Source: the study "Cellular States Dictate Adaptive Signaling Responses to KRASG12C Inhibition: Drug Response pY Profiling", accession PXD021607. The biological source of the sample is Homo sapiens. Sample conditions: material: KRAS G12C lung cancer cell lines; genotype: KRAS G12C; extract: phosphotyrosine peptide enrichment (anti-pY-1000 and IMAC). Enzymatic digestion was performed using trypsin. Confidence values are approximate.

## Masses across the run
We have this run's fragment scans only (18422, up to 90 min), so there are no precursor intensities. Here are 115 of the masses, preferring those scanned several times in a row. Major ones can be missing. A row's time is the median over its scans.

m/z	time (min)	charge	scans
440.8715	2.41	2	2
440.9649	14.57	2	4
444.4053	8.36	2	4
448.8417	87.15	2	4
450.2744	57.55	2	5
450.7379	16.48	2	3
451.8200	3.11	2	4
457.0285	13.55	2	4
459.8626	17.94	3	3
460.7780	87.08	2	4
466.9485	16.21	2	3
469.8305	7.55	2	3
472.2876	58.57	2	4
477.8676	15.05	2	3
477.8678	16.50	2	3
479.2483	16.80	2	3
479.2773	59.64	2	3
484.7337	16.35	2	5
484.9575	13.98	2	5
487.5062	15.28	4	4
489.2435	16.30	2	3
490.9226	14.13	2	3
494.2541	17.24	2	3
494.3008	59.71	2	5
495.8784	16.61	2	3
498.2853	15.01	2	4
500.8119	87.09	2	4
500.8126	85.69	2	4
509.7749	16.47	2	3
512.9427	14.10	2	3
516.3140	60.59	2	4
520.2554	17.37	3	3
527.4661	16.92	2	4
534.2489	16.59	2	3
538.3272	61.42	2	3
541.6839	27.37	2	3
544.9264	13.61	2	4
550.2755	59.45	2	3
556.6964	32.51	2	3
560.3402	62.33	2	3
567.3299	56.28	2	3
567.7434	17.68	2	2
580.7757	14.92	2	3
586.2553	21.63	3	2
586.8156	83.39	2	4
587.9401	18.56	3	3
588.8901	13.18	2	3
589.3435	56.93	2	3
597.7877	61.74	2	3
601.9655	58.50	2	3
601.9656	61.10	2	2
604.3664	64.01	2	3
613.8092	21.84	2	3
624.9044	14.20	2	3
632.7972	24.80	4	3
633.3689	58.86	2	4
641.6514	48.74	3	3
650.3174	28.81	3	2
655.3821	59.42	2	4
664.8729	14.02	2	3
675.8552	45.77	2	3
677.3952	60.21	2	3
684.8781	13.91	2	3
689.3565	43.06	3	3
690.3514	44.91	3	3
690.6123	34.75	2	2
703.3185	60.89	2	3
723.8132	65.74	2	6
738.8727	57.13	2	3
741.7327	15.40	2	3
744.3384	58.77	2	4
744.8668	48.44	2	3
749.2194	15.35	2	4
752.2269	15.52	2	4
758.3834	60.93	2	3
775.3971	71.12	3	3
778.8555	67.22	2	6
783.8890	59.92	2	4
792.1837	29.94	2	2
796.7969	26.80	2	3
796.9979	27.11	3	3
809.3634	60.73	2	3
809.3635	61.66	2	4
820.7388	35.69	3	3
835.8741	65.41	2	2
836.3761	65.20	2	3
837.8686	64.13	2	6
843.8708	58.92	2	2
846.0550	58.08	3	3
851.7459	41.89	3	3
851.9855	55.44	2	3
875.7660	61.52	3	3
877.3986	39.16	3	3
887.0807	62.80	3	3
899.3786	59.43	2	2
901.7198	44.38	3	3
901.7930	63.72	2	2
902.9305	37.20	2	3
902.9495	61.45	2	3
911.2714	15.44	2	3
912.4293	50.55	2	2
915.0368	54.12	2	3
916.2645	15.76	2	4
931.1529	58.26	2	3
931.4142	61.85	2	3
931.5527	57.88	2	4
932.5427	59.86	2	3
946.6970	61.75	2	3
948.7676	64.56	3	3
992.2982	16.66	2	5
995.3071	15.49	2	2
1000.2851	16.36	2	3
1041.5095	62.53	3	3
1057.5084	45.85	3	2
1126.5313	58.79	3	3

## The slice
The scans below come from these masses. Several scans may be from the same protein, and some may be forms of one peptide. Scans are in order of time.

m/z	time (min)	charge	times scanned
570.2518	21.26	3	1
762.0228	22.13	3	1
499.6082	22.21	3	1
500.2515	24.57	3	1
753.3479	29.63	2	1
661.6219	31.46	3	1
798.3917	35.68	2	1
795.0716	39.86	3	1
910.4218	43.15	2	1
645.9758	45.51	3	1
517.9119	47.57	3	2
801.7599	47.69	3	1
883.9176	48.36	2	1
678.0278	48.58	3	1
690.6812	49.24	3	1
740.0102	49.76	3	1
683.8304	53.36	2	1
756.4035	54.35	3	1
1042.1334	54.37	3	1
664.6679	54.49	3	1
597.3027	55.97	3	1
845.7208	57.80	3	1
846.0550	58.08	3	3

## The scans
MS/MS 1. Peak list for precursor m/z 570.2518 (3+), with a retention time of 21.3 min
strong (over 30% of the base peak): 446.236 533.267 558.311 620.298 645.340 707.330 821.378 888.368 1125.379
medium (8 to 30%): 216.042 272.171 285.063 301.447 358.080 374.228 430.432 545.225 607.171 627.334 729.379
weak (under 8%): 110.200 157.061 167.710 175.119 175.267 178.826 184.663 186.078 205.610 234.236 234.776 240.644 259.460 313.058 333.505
Peak identities: 175.119 is y1 +R, 272.171 is y2 +P, 446.236 is y4 +SS, 533.267 is y5 +S, 620.298 is y6 +S, 707.330 is y7 +S, 821.378 is y8 +N, 374.228 is b2 +[+229.1629]-GS, 558.311 is b4 +PS, 645.340 is b5 +S, 888.368 is b6 +Y[+79.9663], 627.334 is b5-H2O, 358.080 is int Y[+79.9663]N, 216.042 is imm. Y(ph)
Leading candidate: [+229.1629]-GSPSSY[+79.9663]NSSSSSPR (0.98)

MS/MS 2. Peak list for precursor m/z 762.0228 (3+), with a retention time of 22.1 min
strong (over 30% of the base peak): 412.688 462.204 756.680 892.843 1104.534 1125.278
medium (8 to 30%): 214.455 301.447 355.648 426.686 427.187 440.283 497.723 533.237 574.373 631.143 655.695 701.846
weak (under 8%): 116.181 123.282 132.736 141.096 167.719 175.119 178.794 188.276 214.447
Peak identities: 175.119 is y1 +R, 1104.534 is y10, 426.686 is b4++, 462.204 is b5++ +A, 497.723 is b6++ +A, 533.237 is b7++ +A, 427.187 is b4++ iso1
Leading candidate: [+229.1629]-QY[+79.9663]NHAAANQNSNATSNIR at M+1 (0.80) or something unlisted (0.20)

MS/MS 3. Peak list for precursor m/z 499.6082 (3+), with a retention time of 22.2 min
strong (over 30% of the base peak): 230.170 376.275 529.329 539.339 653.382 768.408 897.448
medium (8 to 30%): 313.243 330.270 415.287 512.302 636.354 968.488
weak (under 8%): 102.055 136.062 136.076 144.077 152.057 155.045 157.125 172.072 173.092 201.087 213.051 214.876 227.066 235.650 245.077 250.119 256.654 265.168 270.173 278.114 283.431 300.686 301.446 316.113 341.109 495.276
Peak identities: 376.275 is y1 +K[+229.1629], 539.339 is y2 +Y, 270.173 is y2++, 653.382 is y3 +N, 768.408 is y4 +D, 897.448 is y5 +E, 968.488 is y6 +A, 172.072 is b2 +NG, 529.329 is b3 +K[+229.1629], 265.168 is b3++, 300.686 is b4++ +A, 636.354 is y3-NH3, 155.045 is b2-NH3, 512.302 is b3-NH3, 256.654 is b3-NH3++, 144.077 is a2, 173.092 is int AE-CO, 201.087 is int AE, 227.066 is int ED-H2O, 245.077 is int ED, 250.119 is int NY-CO, 278.114 is int NY, 316.113 is int AED, 415.287 is int GK[+229.1629], 102.055 is imm. E, 136.076 is imm. Y, 230.170 is whole tag
Leading candidate: NGK[+229.1629]AEDNYK[+229.1629] (0.99)

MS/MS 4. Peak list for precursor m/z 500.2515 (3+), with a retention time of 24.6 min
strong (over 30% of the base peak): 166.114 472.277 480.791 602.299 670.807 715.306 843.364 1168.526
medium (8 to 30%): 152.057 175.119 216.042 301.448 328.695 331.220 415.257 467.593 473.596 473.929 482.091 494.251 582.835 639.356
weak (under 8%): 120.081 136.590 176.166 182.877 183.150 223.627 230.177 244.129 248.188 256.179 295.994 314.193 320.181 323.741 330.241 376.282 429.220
Peak identities: 175.119 is y1 +R, 331.220 is y2 +R, 166.114 is y2++, 223.627 is y3++ +D, 328.695 is y5++ +PL, 415.257 is b3 +[+229.1629]-GAG, 472.277 is b4 +G, 715.306 is b5 +Y[+79.9663], 843.364 is b6 +Q, 1168.526 is b9 +PLD, 314.193 is y2-NH3, 429.220 is y3-NH3, 639.356 is y5-NH3, 320.181 is y5-NH3++, 467.593 is p-H3PO4+++, 494.251 is p-H2O+++, 216.042 is imm. Y(ph)
Leading candidate: [+229.1629]-GAGGY[+79.9663]QPLDRR (0.99)

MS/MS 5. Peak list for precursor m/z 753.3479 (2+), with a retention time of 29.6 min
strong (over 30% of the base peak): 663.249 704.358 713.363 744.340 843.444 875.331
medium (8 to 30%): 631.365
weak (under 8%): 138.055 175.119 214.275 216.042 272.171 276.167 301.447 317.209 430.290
Peak identities: 175.119 is y1 +R, 276.167 is y2 +T, 663.249 is y5 +Y[+79.9663]SG, 875.331 is y7 +PD, 430.290 is b2 +[+229.1629]-SL, 631.365 is b4 +SN, 843.444 is b6 +PD, 704.358 is p-H3PO4++, 744.340 is p-H2O++, 216.042 is imm. Y(ph)
Leading candidate: [+229.1629]-SLSNPDY[+79.9663]SGTR (0.98)

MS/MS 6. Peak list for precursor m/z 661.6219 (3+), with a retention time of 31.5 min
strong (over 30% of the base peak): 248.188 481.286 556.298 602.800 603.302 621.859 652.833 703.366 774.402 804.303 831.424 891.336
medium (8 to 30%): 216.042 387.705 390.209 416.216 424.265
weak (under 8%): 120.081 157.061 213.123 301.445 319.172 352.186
Peak identities: 319.172 is y3 +GSR, 390.209 is y4 +A, 804.303 is y7 +GNY[+79.9663], 891.336 is y8 +S, 556.298 is b3 +[+229.1629]-NPD, 703.366 is b4 +F, 774.402 is b5 +A, 831.424 is b6 +G, 120.081 is imm. F, 216.042 is imm. Y(ph)
Leading candidate: [+229.1629]-NPDFAGSSSSGNY[+79.9663]AGSR (0.99)

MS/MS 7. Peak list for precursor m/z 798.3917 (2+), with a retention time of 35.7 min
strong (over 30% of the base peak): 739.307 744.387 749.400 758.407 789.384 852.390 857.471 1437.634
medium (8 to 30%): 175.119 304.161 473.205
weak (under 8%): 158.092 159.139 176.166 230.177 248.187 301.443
Peak identities: 175.119 is y1 +R, 304.161 is y2 +E, 744.387 is y6, 857.471 is y7 +L, 473.205 is b1 +[+229.1629]-Y[+79.9663], 739.307 is b3 +HE, 852.390 is b4 +L, 158.092 is y1-NH3, 749.400 is p-H3PO4++, 789.384 is p-H2O++
Leading candidate: [+229.1629]-Y[+79.9663]HELPTLEER (0.99)

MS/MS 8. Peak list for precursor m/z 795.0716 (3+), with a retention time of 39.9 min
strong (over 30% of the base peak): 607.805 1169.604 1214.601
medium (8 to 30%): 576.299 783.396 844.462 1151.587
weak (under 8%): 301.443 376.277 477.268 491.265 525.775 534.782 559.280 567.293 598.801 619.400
Peak identities: 376.277 is y1 +K[+229.1629], 619.400 is y4 +GSV, 559.280 is y8++, 1214.601 is y9 +P, 607.805 is y9++, 844.462 is b6, 491.265 is b7++ +H, 534.782 is b8++ +S, 1169.604 is b9 +T, 598.801 is y9-H2O++, 525.775 is b8-H2O++, 1151.587 is b9-H2O, 576.299 is b9-H2O++
Leading candidate: [+229.1629]-LSLEGDHSTPPSAY[+79.9663]GSVK[+229.1629] (0.90)

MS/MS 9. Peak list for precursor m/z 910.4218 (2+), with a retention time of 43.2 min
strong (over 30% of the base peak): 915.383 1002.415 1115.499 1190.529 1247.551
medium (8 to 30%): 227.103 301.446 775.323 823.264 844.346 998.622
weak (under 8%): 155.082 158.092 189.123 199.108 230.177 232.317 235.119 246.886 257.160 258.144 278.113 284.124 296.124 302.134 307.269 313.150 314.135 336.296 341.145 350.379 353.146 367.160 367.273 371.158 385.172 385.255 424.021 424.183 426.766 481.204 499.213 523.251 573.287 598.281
Peak identities: 189.123 is y2 +VA, 573.287 is y6, 775.323 is b5, 1190.529 is b10, 1247.551 is b11 +G, 844.346 is b6-H2O, 915.383 is b7-H2O, 1002.415 is b8-H2O, 1115.499 is b9-H2O, 155.082 is int GP, 199.108 is int PE-CO, 227.103 is int PE, 258.144 is int SLG, 284.124 is int GPE, 296.124 is int PES-H2O, 314.135 is int PES, 341.145 is int GGPE, 371.158 is int GPES, 385.172 is int PESA
Leading candidate: [+229.1629]-Y[+79.9663]ASGSSASLGGPESAVA (0.85) or something unlisted (0.15)

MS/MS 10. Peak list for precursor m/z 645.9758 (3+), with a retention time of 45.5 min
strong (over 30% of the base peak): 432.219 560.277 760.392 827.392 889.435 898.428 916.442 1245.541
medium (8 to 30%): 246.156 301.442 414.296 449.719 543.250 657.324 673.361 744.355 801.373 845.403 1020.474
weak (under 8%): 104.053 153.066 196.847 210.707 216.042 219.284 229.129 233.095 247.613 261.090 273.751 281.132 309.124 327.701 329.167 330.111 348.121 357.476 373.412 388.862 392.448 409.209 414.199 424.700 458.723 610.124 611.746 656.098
Peak identities: 246.156 is y2 +AR, 432.219 is y4 +GE, 560.277 is y5 +Q, 673.361 is y6 +I, 760.392 is y7 +S, 889.435 is y8 +E, 1020.474 is y9 +M, 414.296 is b2 +[+229.1629]-AL, 657.324 is b3 +Y[+79.9663], 744.355 is b4 +S, 845.403 is b5 +T, 916.442 is b6 +A, 229.129 is y2-NH3, 543.250 is y5-NH3, 827.392 is b5-H2O, 898.428 is b6-H2O, 1245.541 is b9-H2O, 233.095 is int ME-CO, 261.090 is int ME, 330.111 is int MES-H2O, 348.121 is int MES, 104.053 is imm. M, 216.042 is imm. Y(ph)
Leading candidate: [+229.1629]-ALY[+79.9663]STAMESIQGEAR (0.99)

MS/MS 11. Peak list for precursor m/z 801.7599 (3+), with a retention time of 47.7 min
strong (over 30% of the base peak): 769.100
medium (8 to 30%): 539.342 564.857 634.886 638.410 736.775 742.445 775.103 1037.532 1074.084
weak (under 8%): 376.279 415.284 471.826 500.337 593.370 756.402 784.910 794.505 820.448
Peak identities: 376.279 is y1 +K[+229.1629], 539.342 is y2 +Y, 638.410 is y3 +V, 794.505 is y5 +GV, 1037.532 is y6 +Y[+79.9663], 415.284 is b3++ +[+229.1629]-IEK[+229.1629], 471.826 is b4++ +I, 500.337 is b5++ +G, 564.857 is b6++ +E, 593.370 is b7++ +G, 634.886 is b8-H3PO4++, 756.402 is b9-H3PO4++, 784.910 is b10-H3PO4++, 769.100 is p-H3PO4+++
Leading candidate: [+229.1629]-IEK[+229.1629]IGEGT[+79.9663]Y[+79.9663]GVVYK[+229.1629] (0.99)

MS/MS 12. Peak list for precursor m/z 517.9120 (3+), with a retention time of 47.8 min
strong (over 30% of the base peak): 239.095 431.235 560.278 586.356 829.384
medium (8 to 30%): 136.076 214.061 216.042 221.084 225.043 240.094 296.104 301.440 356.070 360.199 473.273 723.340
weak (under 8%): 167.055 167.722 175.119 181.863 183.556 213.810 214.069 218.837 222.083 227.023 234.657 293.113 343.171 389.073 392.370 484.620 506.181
Peak identities: 175.119 is y1 +R, 360.199 is y3 +GQ, 431.235 is y4 +A, 560.278 is y5 +E, 723.340 is y6 +Y, 473.273 is b2 +[+229.1629]-GW, 586.356 is b3 +L, 829.384 is b4 +Y[+79.9663], 343.171 is y3-NH3, 293.113 is int YE, 136.076 is imm. Y, 216.042 is imm. Y(ph)
Leading candidate: [+229.1629]-GWLY[+79.9663]YEAGQR (0.99)

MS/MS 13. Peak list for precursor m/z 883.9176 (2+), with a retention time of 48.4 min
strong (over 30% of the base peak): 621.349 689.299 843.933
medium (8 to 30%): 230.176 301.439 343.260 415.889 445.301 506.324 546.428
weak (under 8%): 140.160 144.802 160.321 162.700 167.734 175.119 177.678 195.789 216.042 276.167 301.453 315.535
Peak identities: 175.119 is y1 +R, 276.167 is y2 +T, 689.299 is y5 +GY[+79.9663]I, 343.260 is b1 +[+229.1629]-L, 506.324 is b2 +Y, 621.349 is b3 +D, 216.042 is imm. Y(ph)
Leading candidate: [+229.1629]-LYDLDNDGY[+79.9663]ITR (0.99)

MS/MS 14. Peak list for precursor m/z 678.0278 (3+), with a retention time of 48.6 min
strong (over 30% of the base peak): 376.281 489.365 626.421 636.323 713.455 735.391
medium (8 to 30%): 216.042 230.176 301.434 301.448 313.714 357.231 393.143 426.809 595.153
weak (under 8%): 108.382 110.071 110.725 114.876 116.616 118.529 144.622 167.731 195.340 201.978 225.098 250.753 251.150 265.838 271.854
Peak identities: 376.281 is y1 +K[+229.1629], 489.365 is y2 +I, 626.421 is y3 +H, 313.714 is y3++, 713.455 is y4 +S, 357.231 is y4++, 636.323 is b3 +[+229.1629]-YQD, 735.391 is b4 +V, 225.098 is int SH, 251.150 is int HI, 110.071 is imm. H, 216.042 is imm. Y(ph)
Leading candidate: [+229.1629]-YQDVY[+79.9663]VELSHIK[+229.1629] (0.99)

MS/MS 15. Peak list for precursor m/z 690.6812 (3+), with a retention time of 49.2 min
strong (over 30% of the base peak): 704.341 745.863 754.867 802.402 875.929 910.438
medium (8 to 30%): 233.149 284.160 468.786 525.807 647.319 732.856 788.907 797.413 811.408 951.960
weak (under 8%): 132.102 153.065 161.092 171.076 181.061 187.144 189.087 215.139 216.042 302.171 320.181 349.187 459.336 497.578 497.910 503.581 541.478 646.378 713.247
Peak identities: 132.102 is y1 +L, 233.149 is y2 +T, 320.181 is y3 +S, 468.786 is b4++, 525.807 is b5++ +N, 647.319 is b6++ +Y[+79.9663], 704.341 is b7++ +N, 754.867 is b8++ +T, 811.408 is b9++ +L, 875.929 is b10++ +E, 215.139 is y2-H2O, 302.171 is y3-H2O, 745.863 is b8-H2O++, 802.402 is b9-H2O++, 910.438 is b11-H2O++, 161.092 is int ST-CO, 171.076 is int ST-H2O, 189.087 is int ST, 216.042 is imm. Y(ph)
Leading candidate: [+229.1629]-SFK[+229.1629]DNY[+79.9663]NTLESTL (0.99)

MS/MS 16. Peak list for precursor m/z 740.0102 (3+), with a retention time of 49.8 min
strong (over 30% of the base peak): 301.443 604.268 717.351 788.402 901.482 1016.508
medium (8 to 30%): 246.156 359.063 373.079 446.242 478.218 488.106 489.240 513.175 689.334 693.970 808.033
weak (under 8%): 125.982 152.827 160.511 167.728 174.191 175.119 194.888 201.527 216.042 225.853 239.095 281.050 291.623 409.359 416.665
Peak identities: 175.119 is y1 +R, 246.156 is y2 +A, 489.240 is y4 +QD, 604.268 is y5 +D, 717.351 is y6 +I, 689.334 is b5, 788.402 is b6 +V, 901.482 is b7 +I, 1016.508 is b8 +D, 359.063 is int DY[+79.9663], 373.079 is int Y[+79.9663]E, 488.106 is int DY[+79.9663]E, 216.042 is imm. Y(ph)
Leading candidate: [+229.1629]-AEDGSVIDY[+79.9663]ELIDQDAR (0.99)

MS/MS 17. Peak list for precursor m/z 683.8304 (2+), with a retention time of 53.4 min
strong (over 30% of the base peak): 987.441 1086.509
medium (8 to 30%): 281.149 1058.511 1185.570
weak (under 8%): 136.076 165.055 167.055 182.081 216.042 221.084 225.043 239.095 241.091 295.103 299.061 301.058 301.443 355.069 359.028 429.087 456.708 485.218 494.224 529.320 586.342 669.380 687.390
Peak identities: 182.081 is y1 +Y, 281.149 is y2 +V, 529.320 is b3 +[+229.1629]-IGE, 586.342 is b4 +G, 687.390 is b5 +T, 987.441 is b7 +Y[+79.9663]G, 1086.509 is b8 +V, 1185.570 is b9 +V, 669.380 is b5-H2O, 1058.511 is a8, 301.058 is int Y[+79.9663]G, 136.076 is imm. Y, 216.042 is imm. Y(ph)
Leading candidate: [+229.1629]-IGEGTY[+79.9663]GVVY (0.99)

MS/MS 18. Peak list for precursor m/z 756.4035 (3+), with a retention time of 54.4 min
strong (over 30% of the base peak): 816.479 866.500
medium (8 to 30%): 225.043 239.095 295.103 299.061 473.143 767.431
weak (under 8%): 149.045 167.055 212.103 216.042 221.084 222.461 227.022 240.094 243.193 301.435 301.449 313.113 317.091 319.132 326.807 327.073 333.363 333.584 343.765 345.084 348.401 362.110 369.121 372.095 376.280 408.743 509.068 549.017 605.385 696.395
Peak identities: 376.280 is y1 +K[+229.1629], 605.385 is y3 +TQ, 816.479 is y5 +PN, 408.743 is y5++, 696.395 is b4, 767.431 is b5 +A, 866.500 is b6 +V, 212.103 is int PN, 317.091 is int TY[+79.9663]-CO, 327.073 is int TY[+79.9663]-H2O, 345.084 is int TY[+79.9663], 372.095 is int Y[+79.9663]Q, 473.143 is int TY[+79.9663]Q, 216.042 is imm. Y(ph)
Leading candidate: [+229.1629]-ATFFAVTY[+79.9663]QIPNTQK[+229.1629] (0.85) or something unlisted (0.15)

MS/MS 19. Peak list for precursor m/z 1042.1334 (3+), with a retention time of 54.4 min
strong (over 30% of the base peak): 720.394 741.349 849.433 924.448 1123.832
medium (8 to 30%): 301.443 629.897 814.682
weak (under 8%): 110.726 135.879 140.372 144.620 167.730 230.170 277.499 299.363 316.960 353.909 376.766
Peak identities: 720.394 is y4, 849.433 is y5 +E, 741.349 is y11++, 924.448 is b6, 230.170 is whole tag
Leading candidate: [+229.1629]-MQAYSNPGY[+79.9663]SSFPS[+79.9663]PTGLEPSC[+57.0215]K[+229.1629] at M+1 (0.30) or [+229.1629]-MQAYSNPGY[+79.9663]SSFPSPT[+79.9663]GLEPSC[+57.0215]K[+229.1629] at M+1 (0.10) or something unlisted (0.60)
Same sequence; the site is what is uncertain.

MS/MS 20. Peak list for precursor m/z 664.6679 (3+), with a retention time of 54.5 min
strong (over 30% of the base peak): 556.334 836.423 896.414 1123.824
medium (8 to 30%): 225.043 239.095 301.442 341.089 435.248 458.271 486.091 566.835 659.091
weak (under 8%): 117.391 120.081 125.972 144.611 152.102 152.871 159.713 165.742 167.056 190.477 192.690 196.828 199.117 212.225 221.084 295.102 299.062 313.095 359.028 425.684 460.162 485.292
Peak identities: 458.271 is y4, 836.423 is y8, 485.292 is b3 +[+229.1629]-SPA, 556.334 is b4 +A, 896.414 is b6 +PY[+79.9663], 313.095 is int PY[+79.9663]-CO, 341.089 is int PY[+79.9663], 120.081 is imm. F
Leading candidate: [+229.1629]-SPAAPY[+79.9663]FLGSSFSPVR (0.90)

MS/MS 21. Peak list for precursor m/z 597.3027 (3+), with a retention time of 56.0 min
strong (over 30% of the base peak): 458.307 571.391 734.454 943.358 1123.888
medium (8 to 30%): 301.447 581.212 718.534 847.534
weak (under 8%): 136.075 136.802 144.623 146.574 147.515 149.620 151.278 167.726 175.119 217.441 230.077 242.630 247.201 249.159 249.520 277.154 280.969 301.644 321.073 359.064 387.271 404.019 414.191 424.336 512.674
Peak identities: 175.119 is y1 +R, 387.271 is y3 +VL, 458.307 is y4 +A, 571.391 is y5 +L, 734.454 is y6 +Y, 847.534 is y7 +L, 943.358 is b6, 230.077 is int DN, 249.159 is int LY-CO, 277.154 is int LY, 136.075 is imm. Y
Leading candidate: [+229.1629]-TS[+79.9663]SEDNLYLAVLR (0.40) or [+229.1629]-TSS[+79.9663]EDNLYLAVLR (0.35) or [+229.1629]-T[+79.9663]SSEDNLYLAVLR (0.20)
Same sequence; the site is what is uncertain.

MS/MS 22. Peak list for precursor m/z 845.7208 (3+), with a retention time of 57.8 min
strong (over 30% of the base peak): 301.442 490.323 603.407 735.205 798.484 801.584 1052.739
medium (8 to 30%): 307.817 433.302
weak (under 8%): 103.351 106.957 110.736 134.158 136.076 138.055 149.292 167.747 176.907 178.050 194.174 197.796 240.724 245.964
Peak identities: 433.302 is y2 +GK[+229.1629], 603.407 is y4 +LG, 490.323 is b2 +[+229.1629]-FL, 136.076 is imm. Y
Leading candidate: [+229.1629]-FLEDDT[+79.9663]SDPTY[+79.9663]TSALGGK[+229.1629] (0.10) or [+229.1629]-FLEDDTSDPTY[+79.9663]T[+79.9663]SALGGK[+229.1629] (0.10) or [+229.1629]-FLEDDTS[+79.9663]DPTY[+79.9663]TSALGGK[+229.1629] (0.10) or [+229.1629]-FLEDDTSDPTY[+79.9663]TS[+79.9663]ALGGK[+229.1629] (0.05) or something unlisted (0.65)
Same sequence; the site is what is uncertain.

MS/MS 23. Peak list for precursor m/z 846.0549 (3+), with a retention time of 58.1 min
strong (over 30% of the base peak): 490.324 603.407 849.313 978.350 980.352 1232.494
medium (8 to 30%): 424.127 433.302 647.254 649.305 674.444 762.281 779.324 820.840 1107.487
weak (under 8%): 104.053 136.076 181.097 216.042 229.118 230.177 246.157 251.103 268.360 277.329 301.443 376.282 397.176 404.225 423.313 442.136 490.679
Peak identities: 376.282 is y1 +K[+229.1629], 433.302 is y2 +G, 603.407 is y4 +LG, 674.444 is y5 +A, 490.324 is b2 +[+229.1629]-FL, 1232.494 is b8, 136.076 is imm. Y, 216.042 is imm. Y(ph)
Leading candidate: [+229.1629]-FLEDDT[+79.9663]SDPTY[+79.9663]TSALGGK[+229.1629] at M+1 (0.25) or [+229.1629]-FLEDDTS[+79.9663]DPTY[+79.9663]TSALGGK[+229.1629] at M+1 (0.15) or [+229.1629]-FLEDDT[+79.9663]SDPTYT[+79.9663]SALGGK[+229.1629] at M+1 (0.05) or something unlisted (0.55)
Same sequence; the site is what is uncertain.

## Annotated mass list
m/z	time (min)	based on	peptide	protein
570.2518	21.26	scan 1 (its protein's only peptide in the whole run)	[+229.1629]-GSPSSY[+79.9663]NSSSSSPR	EPN3 (rests on one peptide)
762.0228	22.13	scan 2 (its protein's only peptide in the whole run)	[+229.1629]-QY[+79.9663]NHAAANQNSNATSNIR at M+1 (uncertain)	USP6NL, if the peptide is right (rests on one peptide)
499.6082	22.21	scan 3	NGK[+229.1629]AEDNYK[+229.1629]	-
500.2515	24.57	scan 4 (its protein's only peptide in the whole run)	[+229.1629]-GAGGY[+79.9663]QPLDRR	PCNX3 (rests on one peptide)
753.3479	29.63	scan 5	[+229.1629]-SLSNPDY[+79.9663]SGTR	TMC5
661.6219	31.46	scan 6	[+229.1629]-NPDFAGSSSSGNY[+79.9663]AGSR	TMC5
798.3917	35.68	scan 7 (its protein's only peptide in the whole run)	[+229.1629]-Y[+79.9663]HELPTLEER	NECTIN2 (rests on one peptide)
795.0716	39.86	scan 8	[+229.1629]-LSLEGDHSTPPSAY[+79.9663]GSVK[+229.1629]	ANXA2 (or a close relative)
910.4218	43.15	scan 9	[+229.1629]-Y[+79.9663]ASGSSASLGGPESAVA	PLEC
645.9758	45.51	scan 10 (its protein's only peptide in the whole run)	[+229.1629]-ALY[+79.9663]STAMESIQGEAR	PIP5K1A (or a close relative) (rests on one peptide)
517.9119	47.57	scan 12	[+229.1629]-GWLY[+79.9663]YEAGQR	PLEC
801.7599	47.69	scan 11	[+229.1629]-IEK[+229.1629]IGEGT[+79.9663]Y[+79.9663]GVVYK[+229.1629]	CDK1
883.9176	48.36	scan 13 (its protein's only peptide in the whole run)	[+229.1629]-LYDLDNDGY[+79.9663]ITR	NCS1 (rests on one peptide)
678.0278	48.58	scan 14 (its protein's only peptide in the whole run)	[+229.1629]-YQDVY[+79.9663]VELSHIK[+229.1629]	TRIOBP (rests on one peptide)
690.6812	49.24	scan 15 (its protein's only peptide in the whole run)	[+229.1629]-SFK[+229.1629]DNY[+79.9663]NTLESTL	C1orf43 (rests on one peptide)
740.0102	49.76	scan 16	[+229.1629]-AEDGSVIDY[+79.9663]ELIDQDAR	ANXA2
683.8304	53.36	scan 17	[+229.1629]-IGEGTY[+79.9663]GVVY	CDK1 (or a close relative)
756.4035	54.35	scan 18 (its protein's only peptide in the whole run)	[+229.1629]-ATFFAVTY[+79.9663]QIPNTQK[+229.1629]	KIAA1671 (rests on one peptide)
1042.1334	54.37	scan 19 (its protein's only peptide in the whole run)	[+229.1629]-MQAYSNPGY[+79.9663]SSFPS[+79.9663]PTGLEPSC[+57.0215]K[+229.1629] at M+1 (only a guess)	RFFL, if the peptide is right (rests on one peptide)
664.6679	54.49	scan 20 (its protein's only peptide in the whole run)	[+229.1629]-SPAAPY[+79.9663]FLGSSFSPVR	WEE1 (rests on one peptide)
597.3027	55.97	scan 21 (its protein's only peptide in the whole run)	[+229.1629]-TS[+79.9663]SEDNLYLAVLR (site uncertain)	PLEC (rests on one peptide)
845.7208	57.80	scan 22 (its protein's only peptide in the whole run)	[+229.1629]-FLEDDT[+79.9663]SDPTY[+79.9663]TSALGGK[+229.1629] (only a guess)	EPHB2, if the peptide is right (rests on one peptide)
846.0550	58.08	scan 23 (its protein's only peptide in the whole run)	[+229.1629]-FLEDDT[+79.9663]SDPTY[+79.9663]TSALGGK[+229.1629] at M+1 (only a guess)	EPHB2, if the peptide is right (rests on one peptide)

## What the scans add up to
- Scans 5 and 6: 2 peptides of Transmembrane channel-like protein 5 (TMC5, Q6UXY8). These scans cover residues 77-87 and 134-150 of its 1006 residues.
- Scans 8 and 16: 2 peptides of Annexin A2 (ANXA2, P07355). These scans cover residues 11-28 and 180-196 of its 339 residues. 1 of the peptides could also come from a close relative.
- Scans 9 and 12: 2 peptides of Plectin (PLEC, Q15149). These scans cover residues 4514-4523 and 4668-4684 of its 4684 residues.
- Scans 11 and 17: 2 peptides of Cyclin-dependent kinase 1 (CDK1, P06493). These scans cover residues 7-20 of its 297 residues. 1 of the peptides could also come from a close relative.